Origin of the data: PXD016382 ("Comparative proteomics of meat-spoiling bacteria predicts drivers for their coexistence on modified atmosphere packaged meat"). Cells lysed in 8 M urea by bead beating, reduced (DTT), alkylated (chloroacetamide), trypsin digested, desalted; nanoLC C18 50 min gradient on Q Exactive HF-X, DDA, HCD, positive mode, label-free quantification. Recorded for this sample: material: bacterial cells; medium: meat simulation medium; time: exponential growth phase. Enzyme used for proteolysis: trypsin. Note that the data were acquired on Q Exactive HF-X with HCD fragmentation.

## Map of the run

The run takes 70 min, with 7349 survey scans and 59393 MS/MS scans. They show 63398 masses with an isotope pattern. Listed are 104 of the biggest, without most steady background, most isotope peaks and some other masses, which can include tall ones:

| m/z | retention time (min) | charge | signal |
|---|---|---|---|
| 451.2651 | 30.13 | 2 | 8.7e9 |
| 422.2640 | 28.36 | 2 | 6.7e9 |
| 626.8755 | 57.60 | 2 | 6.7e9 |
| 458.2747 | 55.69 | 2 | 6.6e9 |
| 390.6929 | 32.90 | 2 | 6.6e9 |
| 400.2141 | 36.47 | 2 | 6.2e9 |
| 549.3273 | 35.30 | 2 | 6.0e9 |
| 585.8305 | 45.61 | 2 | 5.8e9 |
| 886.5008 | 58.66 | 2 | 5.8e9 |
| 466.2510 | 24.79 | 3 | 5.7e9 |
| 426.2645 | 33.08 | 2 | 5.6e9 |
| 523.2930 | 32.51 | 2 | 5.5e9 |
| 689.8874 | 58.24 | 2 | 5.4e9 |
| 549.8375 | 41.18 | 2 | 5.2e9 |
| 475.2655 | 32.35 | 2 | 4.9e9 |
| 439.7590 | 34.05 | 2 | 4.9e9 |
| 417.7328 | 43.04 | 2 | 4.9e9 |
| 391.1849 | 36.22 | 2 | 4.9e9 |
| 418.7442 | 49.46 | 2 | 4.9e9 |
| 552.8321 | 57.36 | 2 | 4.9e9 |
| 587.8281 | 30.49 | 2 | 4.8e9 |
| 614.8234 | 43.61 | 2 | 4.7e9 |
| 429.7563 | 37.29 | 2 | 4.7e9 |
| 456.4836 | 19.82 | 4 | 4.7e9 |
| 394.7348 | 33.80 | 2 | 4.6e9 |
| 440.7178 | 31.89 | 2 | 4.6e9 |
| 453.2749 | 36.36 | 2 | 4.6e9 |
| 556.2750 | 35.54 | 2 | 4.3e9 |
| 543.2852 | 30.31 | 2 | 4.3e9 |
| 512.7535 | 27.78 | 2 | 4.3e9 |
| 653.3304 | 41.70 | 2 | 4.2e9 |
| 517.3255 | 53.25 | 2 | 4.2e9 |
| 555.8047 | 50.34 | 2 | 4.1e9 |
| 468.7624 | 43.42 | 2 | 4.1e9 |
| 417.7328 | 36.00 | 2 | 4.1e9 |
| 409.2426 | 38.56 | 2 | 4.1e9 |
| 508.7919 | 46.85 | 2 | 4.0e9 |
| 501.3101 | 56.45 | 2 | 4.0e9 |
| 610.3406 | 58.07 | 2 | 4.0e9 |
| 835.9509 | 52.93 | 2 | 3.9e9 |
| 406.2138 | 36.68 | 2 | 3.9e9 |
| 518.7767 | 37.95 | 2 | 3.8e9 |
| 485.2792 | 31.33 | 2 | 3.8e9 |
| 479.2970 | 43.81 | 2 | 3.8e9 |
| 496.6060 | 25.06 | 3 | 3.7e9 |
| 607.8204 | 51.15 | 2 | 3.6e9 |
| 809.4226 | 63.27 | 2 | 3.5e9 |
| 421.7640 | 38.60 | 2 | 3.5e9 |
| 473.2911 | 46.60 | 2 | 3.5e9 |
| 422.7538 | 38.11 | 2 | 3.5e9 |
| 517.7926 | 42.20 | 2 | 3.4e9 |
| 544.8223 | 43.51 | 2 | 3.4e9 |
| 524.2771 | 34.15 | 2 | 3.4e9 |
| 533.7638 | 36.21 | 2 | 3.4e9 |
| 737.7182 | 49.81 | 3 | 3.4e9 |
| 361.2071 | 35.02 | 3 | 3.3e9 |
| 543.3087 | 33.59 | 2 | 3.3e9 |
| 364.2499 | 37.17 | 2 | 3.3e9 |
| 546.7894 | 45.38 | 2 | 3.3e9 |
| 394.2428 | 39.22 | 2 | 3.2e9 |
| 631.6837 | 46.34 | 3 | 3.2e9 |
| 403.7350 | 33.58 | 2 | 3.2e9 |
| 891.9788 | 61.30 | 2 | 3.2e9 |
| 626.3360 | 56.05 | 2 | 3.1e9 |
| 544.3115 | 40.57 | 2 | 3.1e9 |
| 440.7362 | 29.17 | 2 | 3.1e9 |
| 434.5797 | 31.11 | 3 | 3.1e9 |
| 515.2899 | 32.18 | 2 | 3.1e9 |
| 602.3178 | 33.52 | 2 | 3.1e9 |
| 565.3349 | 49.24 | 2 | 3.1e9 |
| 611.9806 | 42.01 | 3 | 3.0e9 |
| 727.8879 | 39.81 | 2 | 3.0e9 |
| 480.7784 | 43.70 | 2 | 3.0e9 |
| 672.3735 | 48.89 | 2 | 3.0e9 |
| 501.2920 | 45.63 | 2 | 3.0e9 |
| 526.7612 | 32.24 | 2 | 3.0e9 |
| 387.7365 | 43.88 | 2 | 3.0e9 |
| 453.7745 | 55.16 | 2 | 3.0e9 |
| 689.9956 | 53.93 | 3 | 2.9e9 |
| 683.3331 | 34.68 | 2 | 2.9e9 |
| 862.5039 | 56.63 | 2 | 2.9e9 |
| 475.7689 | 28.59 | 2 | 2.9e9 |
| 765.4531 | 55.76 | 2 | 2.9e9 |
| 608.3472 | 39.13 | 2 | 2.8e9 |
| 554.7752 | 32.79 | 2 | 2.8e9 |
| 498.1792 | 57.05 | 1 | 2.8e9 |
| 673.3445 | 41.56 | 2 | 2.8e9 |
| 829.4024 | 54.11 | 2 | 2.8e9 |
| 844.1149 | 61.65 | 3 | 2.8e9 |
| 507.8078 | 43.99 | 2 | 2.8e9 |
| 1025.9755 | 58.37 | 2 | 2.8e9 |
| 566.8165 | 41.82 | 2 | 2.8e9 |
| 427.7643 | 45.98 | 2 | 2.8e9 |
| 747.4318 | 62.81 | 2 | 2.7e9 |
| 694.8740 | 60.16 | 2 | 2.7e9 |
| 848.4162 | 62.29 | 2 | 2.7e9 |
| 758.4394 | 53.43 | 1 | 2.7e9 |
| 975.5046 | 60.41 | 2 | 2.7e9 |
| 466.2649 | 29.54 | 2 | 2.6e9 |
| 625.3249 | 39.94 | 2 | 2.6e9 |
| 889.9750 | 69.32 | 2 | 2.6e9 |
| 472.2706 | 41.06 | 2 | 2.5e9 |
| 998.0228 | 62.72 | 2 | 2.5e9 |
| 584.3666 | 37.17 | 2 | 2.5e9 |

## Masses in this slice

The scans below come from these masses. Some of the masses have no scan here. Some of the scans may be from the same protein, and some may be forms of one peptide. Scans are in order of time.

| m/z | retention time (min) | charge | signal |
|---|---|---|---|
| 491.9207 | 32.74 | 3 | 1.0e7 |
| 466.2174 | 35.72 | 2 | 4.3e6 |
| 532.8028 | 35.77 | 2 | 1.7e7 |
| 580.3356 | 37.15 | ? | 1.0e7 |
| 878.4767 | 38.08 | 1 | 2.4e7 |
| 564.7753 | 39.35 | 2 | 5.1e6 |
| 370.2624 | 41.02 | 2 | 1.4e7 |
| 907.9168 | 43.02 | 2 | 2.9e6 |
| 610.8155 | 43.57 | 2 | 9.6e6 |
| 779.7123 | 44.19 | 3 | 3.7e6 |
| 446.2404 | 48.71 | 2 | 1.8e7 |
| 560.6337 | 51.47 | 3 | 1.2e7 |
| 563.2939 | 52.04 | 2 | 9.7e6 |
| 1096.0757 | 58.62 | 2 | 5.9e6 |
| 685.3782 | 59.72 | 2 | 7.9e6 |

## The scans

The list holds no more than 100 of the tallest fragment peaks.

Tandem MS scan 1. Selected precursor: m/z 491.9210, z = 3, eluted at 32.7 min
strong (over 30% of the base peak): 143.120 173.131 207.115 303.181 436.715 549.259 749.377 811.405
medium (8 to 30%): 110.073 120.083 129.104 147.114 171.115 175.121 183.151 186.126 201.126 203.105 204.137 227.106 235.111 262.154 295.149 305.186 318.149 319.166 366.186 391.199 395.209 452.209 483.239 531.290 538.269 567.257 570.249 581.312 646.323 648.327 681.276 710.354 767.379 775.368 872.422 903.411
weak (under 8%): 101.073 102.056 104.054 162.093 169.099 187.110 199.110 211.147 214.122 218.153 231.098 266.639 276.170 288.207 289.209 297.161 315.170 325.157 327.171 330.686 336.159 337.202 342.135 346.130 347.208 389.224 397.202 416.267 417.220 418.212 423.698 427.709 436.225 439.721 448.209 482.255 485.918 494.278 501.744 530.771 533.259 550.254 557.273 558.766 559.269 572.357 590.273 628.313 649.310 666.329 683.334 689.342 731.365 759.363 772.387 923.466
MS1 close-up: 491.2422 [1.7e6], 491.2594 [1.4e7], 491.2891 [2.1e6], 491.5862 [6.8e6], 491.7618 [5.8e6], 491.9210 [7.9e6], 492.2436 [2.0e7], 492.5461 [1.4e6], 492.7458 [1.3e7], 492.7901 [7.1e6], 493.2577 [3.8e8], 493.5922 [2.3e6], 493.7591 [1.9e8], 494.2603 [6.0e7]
Potential peptides:
1) QNVAHGVTQFESR at M+1	0.90
From: Alpha-galactosidase (C122C_0863, A0A9Q3XTL8)
Interpreted peaks: 101.073 a1, 102.056 immonium E, 110.073 immonium H, 120.083 immonium F, 175.121 y1, 262.154 y2, 266.639 b5-H2O 2+, 295.149 b6-H2O 2+, 325.157 b3-NH3, 391.199 y3, 395.209 b4-H2O, 530.771 y9 2+, 533.259 b5-NH3, 538.269 y4, 590.273 b6-NH3, 666.329 y5, 689.342 b7-NH3, 767.379 y6, 923.466 y8

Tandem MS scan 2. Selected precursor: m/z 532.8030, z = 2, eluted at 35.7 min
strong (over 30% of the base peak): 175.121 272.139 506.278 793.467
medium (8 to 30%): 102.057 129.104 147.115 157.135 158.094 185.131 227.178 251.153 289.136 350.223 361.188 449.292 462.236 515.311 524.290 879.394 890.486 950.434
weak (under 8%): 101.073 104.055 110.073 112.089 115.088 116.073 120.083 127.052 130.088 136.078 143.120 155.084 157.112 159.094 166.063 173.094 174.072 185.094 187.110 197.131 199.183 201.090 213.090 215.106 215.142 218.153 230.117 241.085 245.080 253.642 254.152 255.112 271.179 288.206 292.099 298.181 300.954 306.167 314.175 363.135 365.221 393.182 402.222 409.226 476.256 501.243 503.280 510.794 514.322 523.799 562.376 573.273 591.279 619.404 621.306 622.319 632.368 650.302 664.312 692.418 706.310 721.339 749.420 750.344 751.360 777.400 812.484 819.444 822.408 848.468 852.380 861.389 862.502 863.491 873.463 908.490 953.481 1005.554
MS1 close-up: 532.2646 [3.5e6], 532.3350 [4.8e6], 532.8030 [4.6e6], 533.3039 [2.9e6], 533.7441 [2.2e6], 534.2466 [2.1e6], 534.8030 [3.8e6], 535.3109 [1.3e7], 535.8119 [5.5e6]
Potential peptides: unknown

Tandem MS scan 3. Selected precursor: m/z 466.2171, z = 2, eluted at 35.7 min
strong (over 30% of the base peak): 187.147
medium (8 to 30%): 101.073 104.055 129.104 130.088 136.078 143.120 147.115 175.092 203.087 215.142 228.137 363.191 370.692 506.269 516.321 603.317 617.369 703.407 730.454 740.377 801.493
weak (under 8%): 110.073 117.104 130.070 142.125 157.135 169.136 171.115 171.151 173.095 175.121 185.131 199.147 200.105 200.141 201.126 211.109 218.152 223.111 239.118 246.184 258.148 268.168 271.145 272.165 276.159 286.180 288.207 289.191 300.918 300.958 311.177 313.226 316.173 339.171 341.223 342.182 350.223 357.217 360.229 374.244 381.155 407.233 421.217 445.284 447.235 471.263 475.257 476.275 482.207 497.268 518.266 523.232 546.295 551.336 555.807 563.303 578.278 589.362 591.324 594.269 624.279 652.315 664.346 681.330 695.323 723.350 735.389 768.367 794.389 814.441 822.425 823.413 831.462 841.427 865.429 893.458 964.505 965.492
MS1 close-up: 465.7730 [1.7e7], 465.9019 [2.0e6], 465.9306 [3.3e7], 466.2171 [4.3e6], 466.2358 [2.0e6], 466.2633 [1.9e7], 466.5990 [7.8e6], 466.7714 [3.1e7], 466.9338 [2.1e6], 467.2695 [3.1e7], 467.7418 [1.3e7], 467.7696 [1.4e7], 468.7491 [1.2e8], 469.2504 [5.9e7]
Potential peptides:
1) YSYDDIR	0.90
From: Anti sigma factor C-terminal domain-containing protein (C122C_1479, A0A9Q3XSB0)
Interpreted peaks: 136.078 immonium Y, 175.121 y1, 223.111 a2, 288.207 y2, 518.266 y4, 681.330 y5, 768.367 y6
Looks chimeric with: TIAVGLTHGADAAAK/3 at m/z 465.93, with 147.115 y1, 215.142 b2, 218.152 y2, 286.180 b3, 289.191 y3, 360.229 y4, 475.257 y5, 546.295 y6, 603.317 y7, 740.377 y8, 841.427 y9

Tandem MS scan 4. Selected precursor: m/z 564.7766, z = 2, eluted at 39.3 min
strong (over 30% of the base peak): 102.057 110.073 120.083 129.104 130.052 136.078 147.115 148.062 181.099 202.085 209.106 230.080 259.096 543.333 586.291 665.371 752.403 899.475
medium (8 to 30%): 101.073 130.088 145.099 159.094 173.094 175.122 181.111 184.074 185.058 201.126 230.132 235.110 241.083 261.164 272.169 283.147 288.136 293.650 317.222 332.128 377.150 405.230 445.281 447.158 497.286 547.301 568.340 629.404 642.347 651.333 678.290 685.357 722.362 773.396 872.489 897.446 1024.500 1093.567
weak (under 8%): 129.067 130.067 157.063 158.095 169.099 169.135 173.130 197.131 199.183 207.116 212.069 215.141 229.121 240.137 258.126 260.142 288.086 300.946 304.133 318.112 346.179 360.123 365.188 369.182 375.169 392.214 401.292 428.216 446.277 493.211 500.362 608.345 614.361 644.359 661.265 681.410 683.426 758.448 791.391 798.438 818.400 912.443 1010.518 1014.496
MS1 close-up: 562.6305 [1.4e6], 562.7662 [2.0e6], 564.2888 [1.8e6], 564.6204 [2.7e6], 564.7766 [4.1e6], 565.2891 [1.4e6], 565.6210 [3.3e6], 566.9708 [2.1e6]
Potential peptides:
1) NDFSGYQGLK	0.99
From: Anti sigma factor C-terminal domain-containing protein (C122C_1479, A0A9Q3XSB0)
Interpreted peaks: 101.073 immonium Q, 120.083 immonium F, 129.104 y1-H2O, 130.088 y1-NH3, 136.078 immonium Y, 147.115 y1, 202.085 a2, 212.069 b2-H2O, 230.080 b2, 317.222 y3, 360.123 b3-NH3, 377.150 b3, 445.281 y4, 447.158 b4-NH3, 608.345 y5, 665.371 y6, 752.403 y7, 899.475 y8, 1014.496 y9
Looks chimeric with: GAENEEVLIR/2 at m/z 565.31, with 129.067 b2, 175.122 y1, 401.292 y3, 500.362 y4, 629.404 y5, 758.448 y6, 872.489 y7

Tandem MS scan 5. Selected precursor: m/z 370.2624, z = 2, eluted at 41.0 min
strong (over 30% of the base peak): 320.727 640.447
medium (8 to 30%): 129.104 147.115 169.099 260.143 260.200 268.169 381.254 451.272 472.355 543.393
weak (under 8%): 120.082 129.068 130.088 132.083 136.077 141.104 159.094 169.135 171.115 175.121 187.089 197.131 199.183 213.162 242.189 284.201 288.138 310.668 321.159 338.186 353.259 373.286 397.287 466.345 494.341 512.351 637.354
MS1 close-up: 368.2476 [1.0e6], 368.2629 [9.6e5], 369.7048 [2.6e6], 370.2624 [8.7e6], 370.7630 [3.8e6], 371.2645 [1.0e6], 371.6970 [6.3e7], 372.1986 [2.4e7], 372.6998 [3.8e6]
Potential peptides:
1) VPAVILK	0.99
From: Alpha-galactosidase (C122C_0863, A0A9Q3XTL8)
Interpreted peaks: 129.104 y1-H2O, 130.088 y1-NH3, 141.104 internal PA-CO, 147.115 y1, 169.099 internal PA, 169.135 a2, 171.115 internal AV, 197.131 b2, 213.162 internal VI, 242.189 y2-H2O, 260.200 y2, 268.169 b3, 284.201 internal AVI, 320.727 y6 2+, 373.286 y3, 381.254 internal PAVI, 397.287 internal AVIL, 472.355 y4, 494.341 internal PAVIL, 543.393 y5, 640.447 y6

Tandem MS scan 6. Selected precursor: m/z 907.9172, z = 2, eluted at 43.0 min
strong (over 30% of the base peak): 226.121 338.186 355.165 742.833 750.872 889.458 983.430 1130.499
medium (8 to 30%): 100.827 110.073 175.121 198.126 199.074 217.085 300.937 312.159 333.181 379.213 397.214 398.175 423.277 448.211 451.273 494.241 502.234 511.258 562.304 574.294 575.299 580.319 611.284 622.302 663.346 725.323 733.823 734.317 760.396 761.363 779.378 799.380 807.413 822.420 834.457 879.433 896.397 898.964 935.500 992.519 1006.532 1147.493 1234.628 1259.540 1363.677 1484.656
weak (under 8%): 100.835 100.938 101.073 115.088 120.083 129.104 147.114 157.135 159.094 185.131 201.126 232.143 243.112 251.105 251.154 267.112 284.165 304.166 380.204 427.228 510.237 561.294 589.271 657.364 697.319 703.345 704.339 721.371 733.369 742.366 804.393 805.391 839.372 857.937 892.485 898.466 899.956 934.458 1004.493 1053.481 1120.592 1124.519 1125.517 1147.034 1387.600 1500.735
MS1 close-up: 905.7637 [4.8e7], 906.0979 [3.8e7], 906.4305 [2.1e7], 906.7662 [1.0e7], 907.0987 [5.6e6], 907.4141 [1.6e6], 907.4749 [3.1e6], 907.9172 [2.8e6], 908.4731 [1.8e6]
Potential peptides:
1) DTLPQEFSGNNTGDYR at M+1	0.99
From: Alpha-galactosidase (C122C_0863, A0A9Q3XTL8)
Interpreted peaks: 101.073 immonium Q, 120.083 immonium F, 175.121 y1, 199.074 b2-H2O, 217.085 b2, 312.159 b3-H2O, 338.186 y2, 355.165 internal PQE, 427.228 b4, 502.234 internal PQEF, 510.237 y4, 589.271 internal PQEFS, 611.284 y5, 725.323 y6, 733.823 y13-H2O 2+, 734.317 y13-NH3 2+, 742.833 y13 2+, 799.380 y14 2+, 839.372 y7, 896.397 y8, 983.430 y9, 1130.499 y10, 1259.540 y11, 1387.600 y12, 1484.656 y13

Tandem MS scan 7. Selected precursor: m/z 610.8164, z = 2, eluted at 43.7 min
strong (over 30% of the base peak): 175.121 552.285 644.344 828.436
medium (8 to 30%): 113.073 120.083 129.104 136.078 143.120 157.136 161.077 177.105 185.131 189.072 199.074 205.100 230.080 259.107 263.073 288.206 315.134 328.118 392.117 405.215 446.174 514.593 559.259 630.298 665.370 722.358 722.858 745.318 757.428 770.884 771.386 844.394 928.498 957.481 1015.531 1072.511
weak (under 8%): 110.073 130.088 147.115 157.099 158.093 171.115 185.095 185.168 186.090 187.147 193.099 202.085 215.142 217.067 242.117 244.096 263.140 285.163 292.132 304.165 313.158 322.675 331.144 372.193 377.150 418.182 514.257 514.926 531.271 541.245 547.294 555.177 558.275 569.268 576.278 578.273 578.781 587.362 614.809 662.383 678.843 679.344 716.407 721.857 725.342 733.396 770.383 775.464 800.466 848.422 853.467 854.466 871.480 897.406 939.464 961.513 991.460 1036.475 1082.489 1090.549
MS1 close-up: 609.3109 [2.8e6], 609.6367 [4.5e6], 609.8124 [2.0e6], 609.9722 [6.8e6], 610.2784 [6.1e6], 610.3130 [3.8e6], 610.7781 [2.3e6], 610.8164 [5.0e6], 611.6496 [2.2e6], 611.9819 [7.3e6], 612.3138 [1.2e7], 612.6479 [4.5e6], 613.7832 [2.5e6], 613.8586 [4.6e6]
Potential peptides:
1) GFSGNLPGSLDR at M+1	0.99
From: Alpha-galactosidase (C122C_0863, A0A9Q3XTL8)
Interpreted peaks: 120.083 immonium F, 158.093 y1-NH3, 175.121 y1, 177.105 a2, 205.100 b2, 242.117 internal PGS, 259.107 internal SGN, 292.132 b3, 322.675 y6 2+, 331.144 b4-H2O, 372.193 internal SGNL, 446.174 b5-NH3, 547.294 y5, 558.275 b6-H2O, 559.259 b6-NH3, 576.278 b6, 644.344 y6, 757.428 y7, 853.467 y8-H2O, 854.466 y8-H2O iso1, 871.480 y8, 928.498 y9, 1015.531 y10

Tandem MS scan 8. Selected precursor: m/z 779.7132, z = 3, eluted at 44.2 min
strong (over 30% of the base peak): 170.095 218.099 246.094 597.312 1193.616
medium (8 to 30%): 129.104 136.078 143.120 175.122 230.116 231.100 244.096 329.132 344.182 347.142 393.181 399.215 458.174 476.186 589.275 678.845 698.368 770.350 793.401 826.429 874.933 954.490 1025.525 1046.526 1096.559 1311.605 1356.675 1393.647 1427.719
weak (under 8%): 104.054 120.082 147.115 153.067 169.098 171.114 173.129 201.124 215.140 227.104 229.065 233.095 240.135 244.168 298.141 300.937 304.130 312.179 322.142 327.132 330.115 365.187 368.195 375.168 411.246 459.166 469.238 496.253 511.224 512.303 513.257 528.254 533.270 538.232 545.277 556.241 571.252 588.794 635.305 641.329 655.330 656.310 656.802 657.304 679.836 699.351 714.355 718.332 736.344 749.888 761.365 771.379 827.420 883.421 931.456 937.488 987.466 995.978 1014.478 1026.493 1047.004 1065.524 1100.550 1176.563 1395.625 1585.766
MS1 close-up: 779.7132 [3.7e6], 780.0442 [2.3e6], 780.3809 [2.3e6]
Potential peptides:
1) NMTEIYSAAYPAAQQGEISHR	0.99
From: Alpha-galactosidase (C122C_0863, A0A9Q3XTL8)
Interpreted peaks: 104.054 immonium M, 136.078 immonium Y, 169.098 internal PA, 175.122 y1, 218.099 a2, 229.065 b2-NH3, 230.116 internal SAA, 231.100 internal TE, 240.135 internal PAA, 246.094 b2, 312.179 y2, 322.142 internal YSA, 329.132 b3-H2O, 330.115 b3-NH3, 347.142 b3, 368.195 internal PAAQ, 393.181 internal YSAA, 399.215 y3, 458.174 b4-H2O, 459.166 b4-NH3, 469.238 y8-NH3 2+, 476.186 b4, 512.303 y4, 513.257 y9 2+, 571.252 b5-H2O, 588.794 y11-NH3 2+, 589.275 b5, 597.312 y11 2+, 678.845 y12 2+, 698.368 y6, 714.355 y13 2+, 749.888 y14 2+, 793.401 y15 2+, 826.429 y7, 874.933 y16 2+, 931.456 y17 2+, 954.490 y8, 987.466 y18-NH3 2+, 995.978 y18 2+, 1025.525 y9, 1046.526 y19 2+, 1096.559 y10, 1193.616 y11, 1356.675 y12, 1427.719 y13, 1585.766 y15

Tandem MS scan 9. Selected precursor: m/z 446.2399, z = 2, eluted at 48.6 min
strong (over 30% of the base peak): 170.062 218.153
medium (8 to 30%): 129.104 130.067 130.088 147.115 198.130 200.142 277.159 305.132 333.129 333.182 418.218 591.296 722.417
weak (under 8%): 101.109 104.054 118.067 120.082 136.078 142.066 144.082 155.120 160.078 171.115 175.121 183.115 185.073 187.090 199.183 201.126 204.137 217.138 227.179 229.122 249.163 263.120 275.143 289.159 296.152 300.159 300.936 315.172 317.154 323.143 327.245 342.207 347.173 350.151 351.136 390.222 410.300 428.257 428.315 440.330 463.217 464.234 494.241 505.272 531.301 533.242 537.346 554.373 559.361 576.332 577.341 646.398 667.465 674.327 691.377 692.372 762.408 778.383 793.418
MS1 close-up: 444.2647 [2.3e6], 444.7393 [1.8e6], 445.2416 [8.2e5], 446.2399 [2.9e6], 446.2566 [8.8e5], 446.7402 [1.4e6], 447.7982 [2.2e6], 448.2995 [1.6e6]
Potential peptides:
1) Q[Deamidated]VGIQM[Oxidation]AK	0.55
2) QVGIQ[Deamidated]M[Oxidation]AK	0.10
From: Anti sigma factor C-terminal domain-containing protein (C122C_1479, A0A9Q3XSB0), if the peptide is right
Interpreted peaks, taking the likeliest candidate: 101.109 immonium K, 104.054 immonium M, 129.104 y1-H2O, 130.088 y1-NH3, 147.115 y1, 200.142 y2-H2O, 201.126 a2, 218.153 y2, 229.122 b2, 674.327 b6

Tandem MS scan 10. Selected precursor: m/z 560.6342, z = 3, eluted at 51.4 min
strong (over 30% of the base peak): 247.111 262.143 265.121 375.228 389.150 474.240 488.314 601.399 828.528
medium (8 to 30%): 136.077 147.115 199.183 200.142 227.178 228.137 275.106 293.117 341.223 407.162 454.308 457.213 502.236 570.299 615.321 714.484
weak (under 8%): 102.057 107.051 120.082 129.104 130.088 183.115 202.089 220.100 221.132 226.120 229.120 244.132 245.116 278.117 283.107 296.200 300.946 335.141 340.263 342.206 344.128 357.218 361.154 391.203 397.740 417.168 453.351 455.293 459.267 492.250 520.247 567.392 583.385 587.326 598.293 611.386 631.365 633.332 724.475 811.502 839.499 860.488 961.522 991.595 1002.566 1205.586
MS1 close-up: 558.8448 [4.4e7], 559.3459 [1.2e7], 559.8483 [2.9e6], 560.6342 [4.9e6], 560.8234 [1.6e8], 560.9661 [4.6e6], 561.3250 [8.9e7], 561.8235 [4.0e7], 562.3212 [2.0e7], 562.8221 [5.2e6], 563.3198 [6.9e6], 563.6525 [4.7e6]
Potential peptides:
1) LITFDETTQSFHLK	0.90
From: Alpha-galactosidase (C122C_0863, A0A9Q3XTL8)
Interpreted peaks: 102.057 immonium E, 120.082 immonium F, 129.104 y1-H2O, 130.088 y1-NH3, 147.115 y1, 199.183 a2, 227.178 b2, 631.365 y5, 961.522 y8, 1205.586 y10
Looks chimeric with: EYNIILIDK/2 at m/z 560.82, with 262.143 y2, 293.117 b2, 375.228 y3, 407.162 b3, 488.314 y4, 520.247 b4, 601.399 y5, 633.332 b5, 714.484 y6, 828.528 y7, 991.595 y8

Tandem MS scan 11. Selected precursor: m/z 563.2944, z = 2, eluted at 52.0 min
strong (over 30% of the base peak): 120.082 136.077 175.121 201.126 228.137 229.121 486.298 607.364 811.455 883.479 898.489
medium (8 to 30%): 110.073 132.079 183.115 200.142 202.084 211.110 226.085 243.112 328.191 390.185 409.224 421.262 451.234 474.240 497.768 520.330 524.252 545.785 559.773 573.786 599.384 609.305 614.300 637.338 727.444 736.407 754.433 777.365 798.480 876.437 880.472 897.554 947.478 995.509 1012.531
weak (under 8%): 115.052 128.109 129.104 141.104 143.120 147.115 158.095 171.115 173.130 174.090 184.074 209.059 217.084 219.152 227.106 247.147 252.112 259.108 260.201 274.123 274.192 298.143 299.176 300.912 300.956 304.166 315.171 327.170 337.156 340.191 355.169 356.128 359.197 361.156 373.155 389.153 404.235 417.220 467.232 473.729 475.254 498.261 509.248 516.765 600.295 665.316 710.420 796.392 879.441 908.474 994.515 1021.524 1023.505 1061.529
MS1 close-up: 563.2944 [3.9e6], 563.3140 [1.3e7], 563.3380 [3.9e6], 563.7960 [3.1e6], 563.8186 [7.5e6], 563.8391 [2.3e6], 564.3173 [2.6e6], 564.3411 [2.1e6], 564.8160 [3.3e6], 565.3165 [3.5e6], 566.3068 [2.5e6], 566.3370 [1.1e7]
Potential peptides:
1) NQFVLDFSR	0.99
From: Alpha-galactosidase (C122C_0863, A0A9Q3XTL8)
Interpreted peaks: 120.082 immonium F, 158.095 y1-NH3, 175.121 y1, 226.085 b2-NH3, 243.112 b2, 373.155 b3-NH3, 390.185 b3, 409.224 y3, 524.252 y4, 637.338 y5, 736.407 y6, 883.479 y7, 994.515 y8-NH3
Looks chimeric with: LNSGFSVFVR/2 at m/z 563.31, with 228.137 b2, 274.192 y2, 315.171 b3, 421.262 y3, 520.330 y4, 607.364 y5, 754.433 y6, 811.455 y7, 898.489 y8, 1012.531 y9

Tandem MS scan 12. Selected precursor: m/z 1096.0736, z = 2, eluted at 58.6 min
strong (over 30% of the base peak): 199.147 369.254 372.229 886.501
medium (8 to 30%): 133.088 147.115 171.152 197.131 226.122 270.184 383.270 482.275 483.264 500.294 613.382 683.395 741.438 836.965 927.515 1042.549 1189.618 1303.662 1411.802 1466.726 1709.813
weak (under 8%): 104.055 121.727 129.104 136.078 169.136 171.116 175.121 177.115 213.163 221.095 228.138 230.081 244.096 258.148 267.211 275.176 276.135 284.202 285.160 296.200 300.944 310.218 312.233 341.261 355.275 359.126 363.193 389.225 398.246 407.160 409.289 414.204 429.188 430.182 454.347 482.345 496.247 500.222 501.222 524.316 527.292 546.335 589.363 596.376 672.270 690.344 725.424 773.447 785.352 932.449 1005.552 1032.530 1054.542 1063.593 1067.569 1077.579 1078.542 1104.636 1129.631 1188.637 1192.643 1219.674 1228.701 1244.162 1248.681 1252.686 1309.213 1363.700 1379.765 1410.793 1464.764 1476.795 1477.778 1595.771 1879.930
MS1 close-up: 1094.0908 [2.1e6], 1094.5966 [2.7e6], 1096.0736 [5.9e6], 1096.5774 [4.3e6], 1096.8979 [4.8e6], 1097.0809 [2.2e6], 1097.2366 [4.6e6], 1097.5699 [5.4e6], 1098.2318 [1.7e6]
Potential peptides:
1) VVIGINEYNFDWQLQPQK	0.99
From: Alpha-galactosidase (C122C_0863, A0A9Q3XTL8)
Interpreted peaks: 129.104 y1-H2O, 136.078 immonium Y, 147.115 y1, 171.116 internal IG, 171.152 a2, 199.147 b2, 213.163 internal VI, 226.122 internal QP, 228.138 internal IN, 244.096 internal NE, 258.148 y2-NH3, 270.184 internal VIG, 275.176 y2, 284.202 internal IGI, 285.160 internal GIN, 312.233 b3, 341.261 a4, 369.254 b4, 372.229 y3, 383.270 internal VIGI, 398.246 internal IGIN, 407.160 internal NEY, 414.204 internal GINE, 454.347 a5, 482.345 b5, 483.264 y4-NH3, 500.294 y4, 613.382 y5, 725.424 b7, 741.438 y6, 927.515 y7, 1042.549 y8, 1189.618 y9, 1303.662 y10, 1466.726 y11, 1595.771 y12, 1709.813 y13, 1879.930 y15
Looks chimeric with: DNEANQLQELDNQLAQHVVGQDIAVQTVAK/3 at m/z 1096.90, with 230.081 b2, 359.126 b3, 546.335 y5, 672.270 b6, 785.352 b7, 1129.631 y11, 1228.701 y12

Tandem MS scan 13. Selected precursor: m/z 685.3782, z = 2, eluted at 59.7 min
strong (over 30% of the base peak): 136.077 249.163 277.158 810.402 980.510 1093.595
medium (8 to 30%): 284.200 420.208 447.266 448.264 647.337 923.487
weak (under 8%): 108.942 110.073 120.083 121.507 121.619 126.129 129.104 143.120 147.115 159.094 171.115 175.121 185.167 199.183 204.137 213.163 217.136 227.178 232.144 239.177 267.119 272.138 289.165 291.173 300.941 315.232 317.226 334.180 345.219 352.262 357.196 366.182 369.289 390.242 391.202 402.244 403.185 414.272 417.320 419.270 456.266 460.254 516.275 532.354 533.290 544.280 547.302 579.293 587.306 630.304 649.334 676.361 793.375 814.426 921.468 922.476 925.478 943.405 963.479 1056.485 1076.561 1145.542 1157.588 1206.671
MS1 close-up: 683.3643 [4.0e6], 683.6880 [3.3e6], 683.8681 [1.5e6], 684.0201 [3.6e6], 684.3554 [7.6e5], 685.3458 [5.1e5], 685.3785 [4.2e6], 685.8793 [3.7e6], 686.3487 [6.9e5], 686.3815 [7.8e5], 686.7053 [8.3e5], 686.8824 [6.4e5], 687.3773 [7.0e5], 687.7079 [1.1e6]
Potential peptides:
1) YILGLYNLMNR	0.99
From: Alpha-galactosidase (C122C_0863, A0A9Q3XTL8)
Interpreted peaks: 136.077 immonium Y, 143.120 internal LG-CO, 171.115 internal LG, 175.121 y1, 199.183 internal IL-CO, 227.178 internal IL, 249.163 a2, 272.138 y2-NH3, 277.158 b2, 284.200 internal ILG, 289.165 y2, 334.180 internal GLY, 390.242 b3, 391.202 internal LYN, 403.185 y3-NH3, 419.270 a4, 420.208 y3, 447.266 b4, 533.290 y4, 547.302 y9 2+, 630.304 y5-NH3, 647.337 y5, 793.375 y6-NH3, 810.402 y6, 923.487 y7, 963.479 y8-NH3, 980.510 y8, 1076.561 y9-NH3, 1093.595 y9, 1206.671 y10

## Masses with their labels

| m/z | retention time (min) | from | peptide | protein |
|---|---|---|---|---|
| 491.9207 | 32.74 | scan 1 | QNVAHGVTQFESR at M+1 | Alpha-galactosidase (A0A9Q3XTL8) |
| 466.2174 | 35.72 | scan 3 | YSYDDIR | Anti sigma factor C-terminal domain-containing protein (A0A9Q3XSB0) |
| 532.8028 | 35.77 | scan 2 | unknown | - |
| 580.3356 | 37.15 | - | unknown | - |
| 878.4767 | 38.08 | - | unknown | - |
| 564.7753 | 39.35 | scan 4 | NDFSGYQGLK | Anti sigma factor C-terminal domain-containing protein (A0A9Q3XSB0) |
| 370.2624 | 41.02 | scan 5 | VPAVILK | Alpha-galactosidase (A0A9Q3XTL8) |
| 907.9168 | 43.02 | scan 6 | DTLPQEFSGNNTGDYR at M+1 | Alpha-galactosidase (A0A9Q3XTL8) |
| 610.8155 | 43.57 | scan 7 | GFSGNLPGSLDR at M+1 | Alpha-galactosidase (A0A9Q3XTL8) |
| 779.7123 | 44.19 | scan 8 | NMTEIYSAAYPAAQQGEISHR | Alpha-galactosidase (A0A9Q3XTL8) |
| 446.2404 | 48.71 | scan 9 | Q[Deamidated]VGIQM[Oxidation]AK (uncertain) | Anti sigma factor C-terminal domain-containing protein (A0A9Q3XSB0), if the peptide is right |
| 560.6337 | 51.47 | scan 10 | LITFDETTQSFHLK | Alpha-galactosidase (A0A9Q3XTL8) |
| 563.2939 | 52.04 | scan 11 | NQFVLDFSR | Alpha-galactosidase (A0A9Q3XTL8) |
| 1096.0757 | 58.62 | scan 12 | VVIGINEYNFDWQLQPQK | Alpha-galactosidase (A0A9Q3XTL8) |
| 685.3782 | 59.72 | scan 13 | YILGLYNLMNR | Alpha-galactosidase (A0A9Q3XTL8) |

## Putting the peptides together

- Scans 1, 5, 6, 7, 8, 10, 11, 12 and 13: 9 peptides of Alpha-galactosidase (C122C_0863, A0A9Q3XTL8). These scans cover residues 5-18, 58-69, 74-96, 212-224, 275-292, 448-456 and 486-517 of its 737 residues.
- Scans 3 and 4: 2 peptides of Anti sigma factor C-terminal domain-containing protein (C122C_1479, A0A9Q3XSB0). These scans cover residues 198-204 and 258-267 of its 341 residues. Scan 9 may belong here too.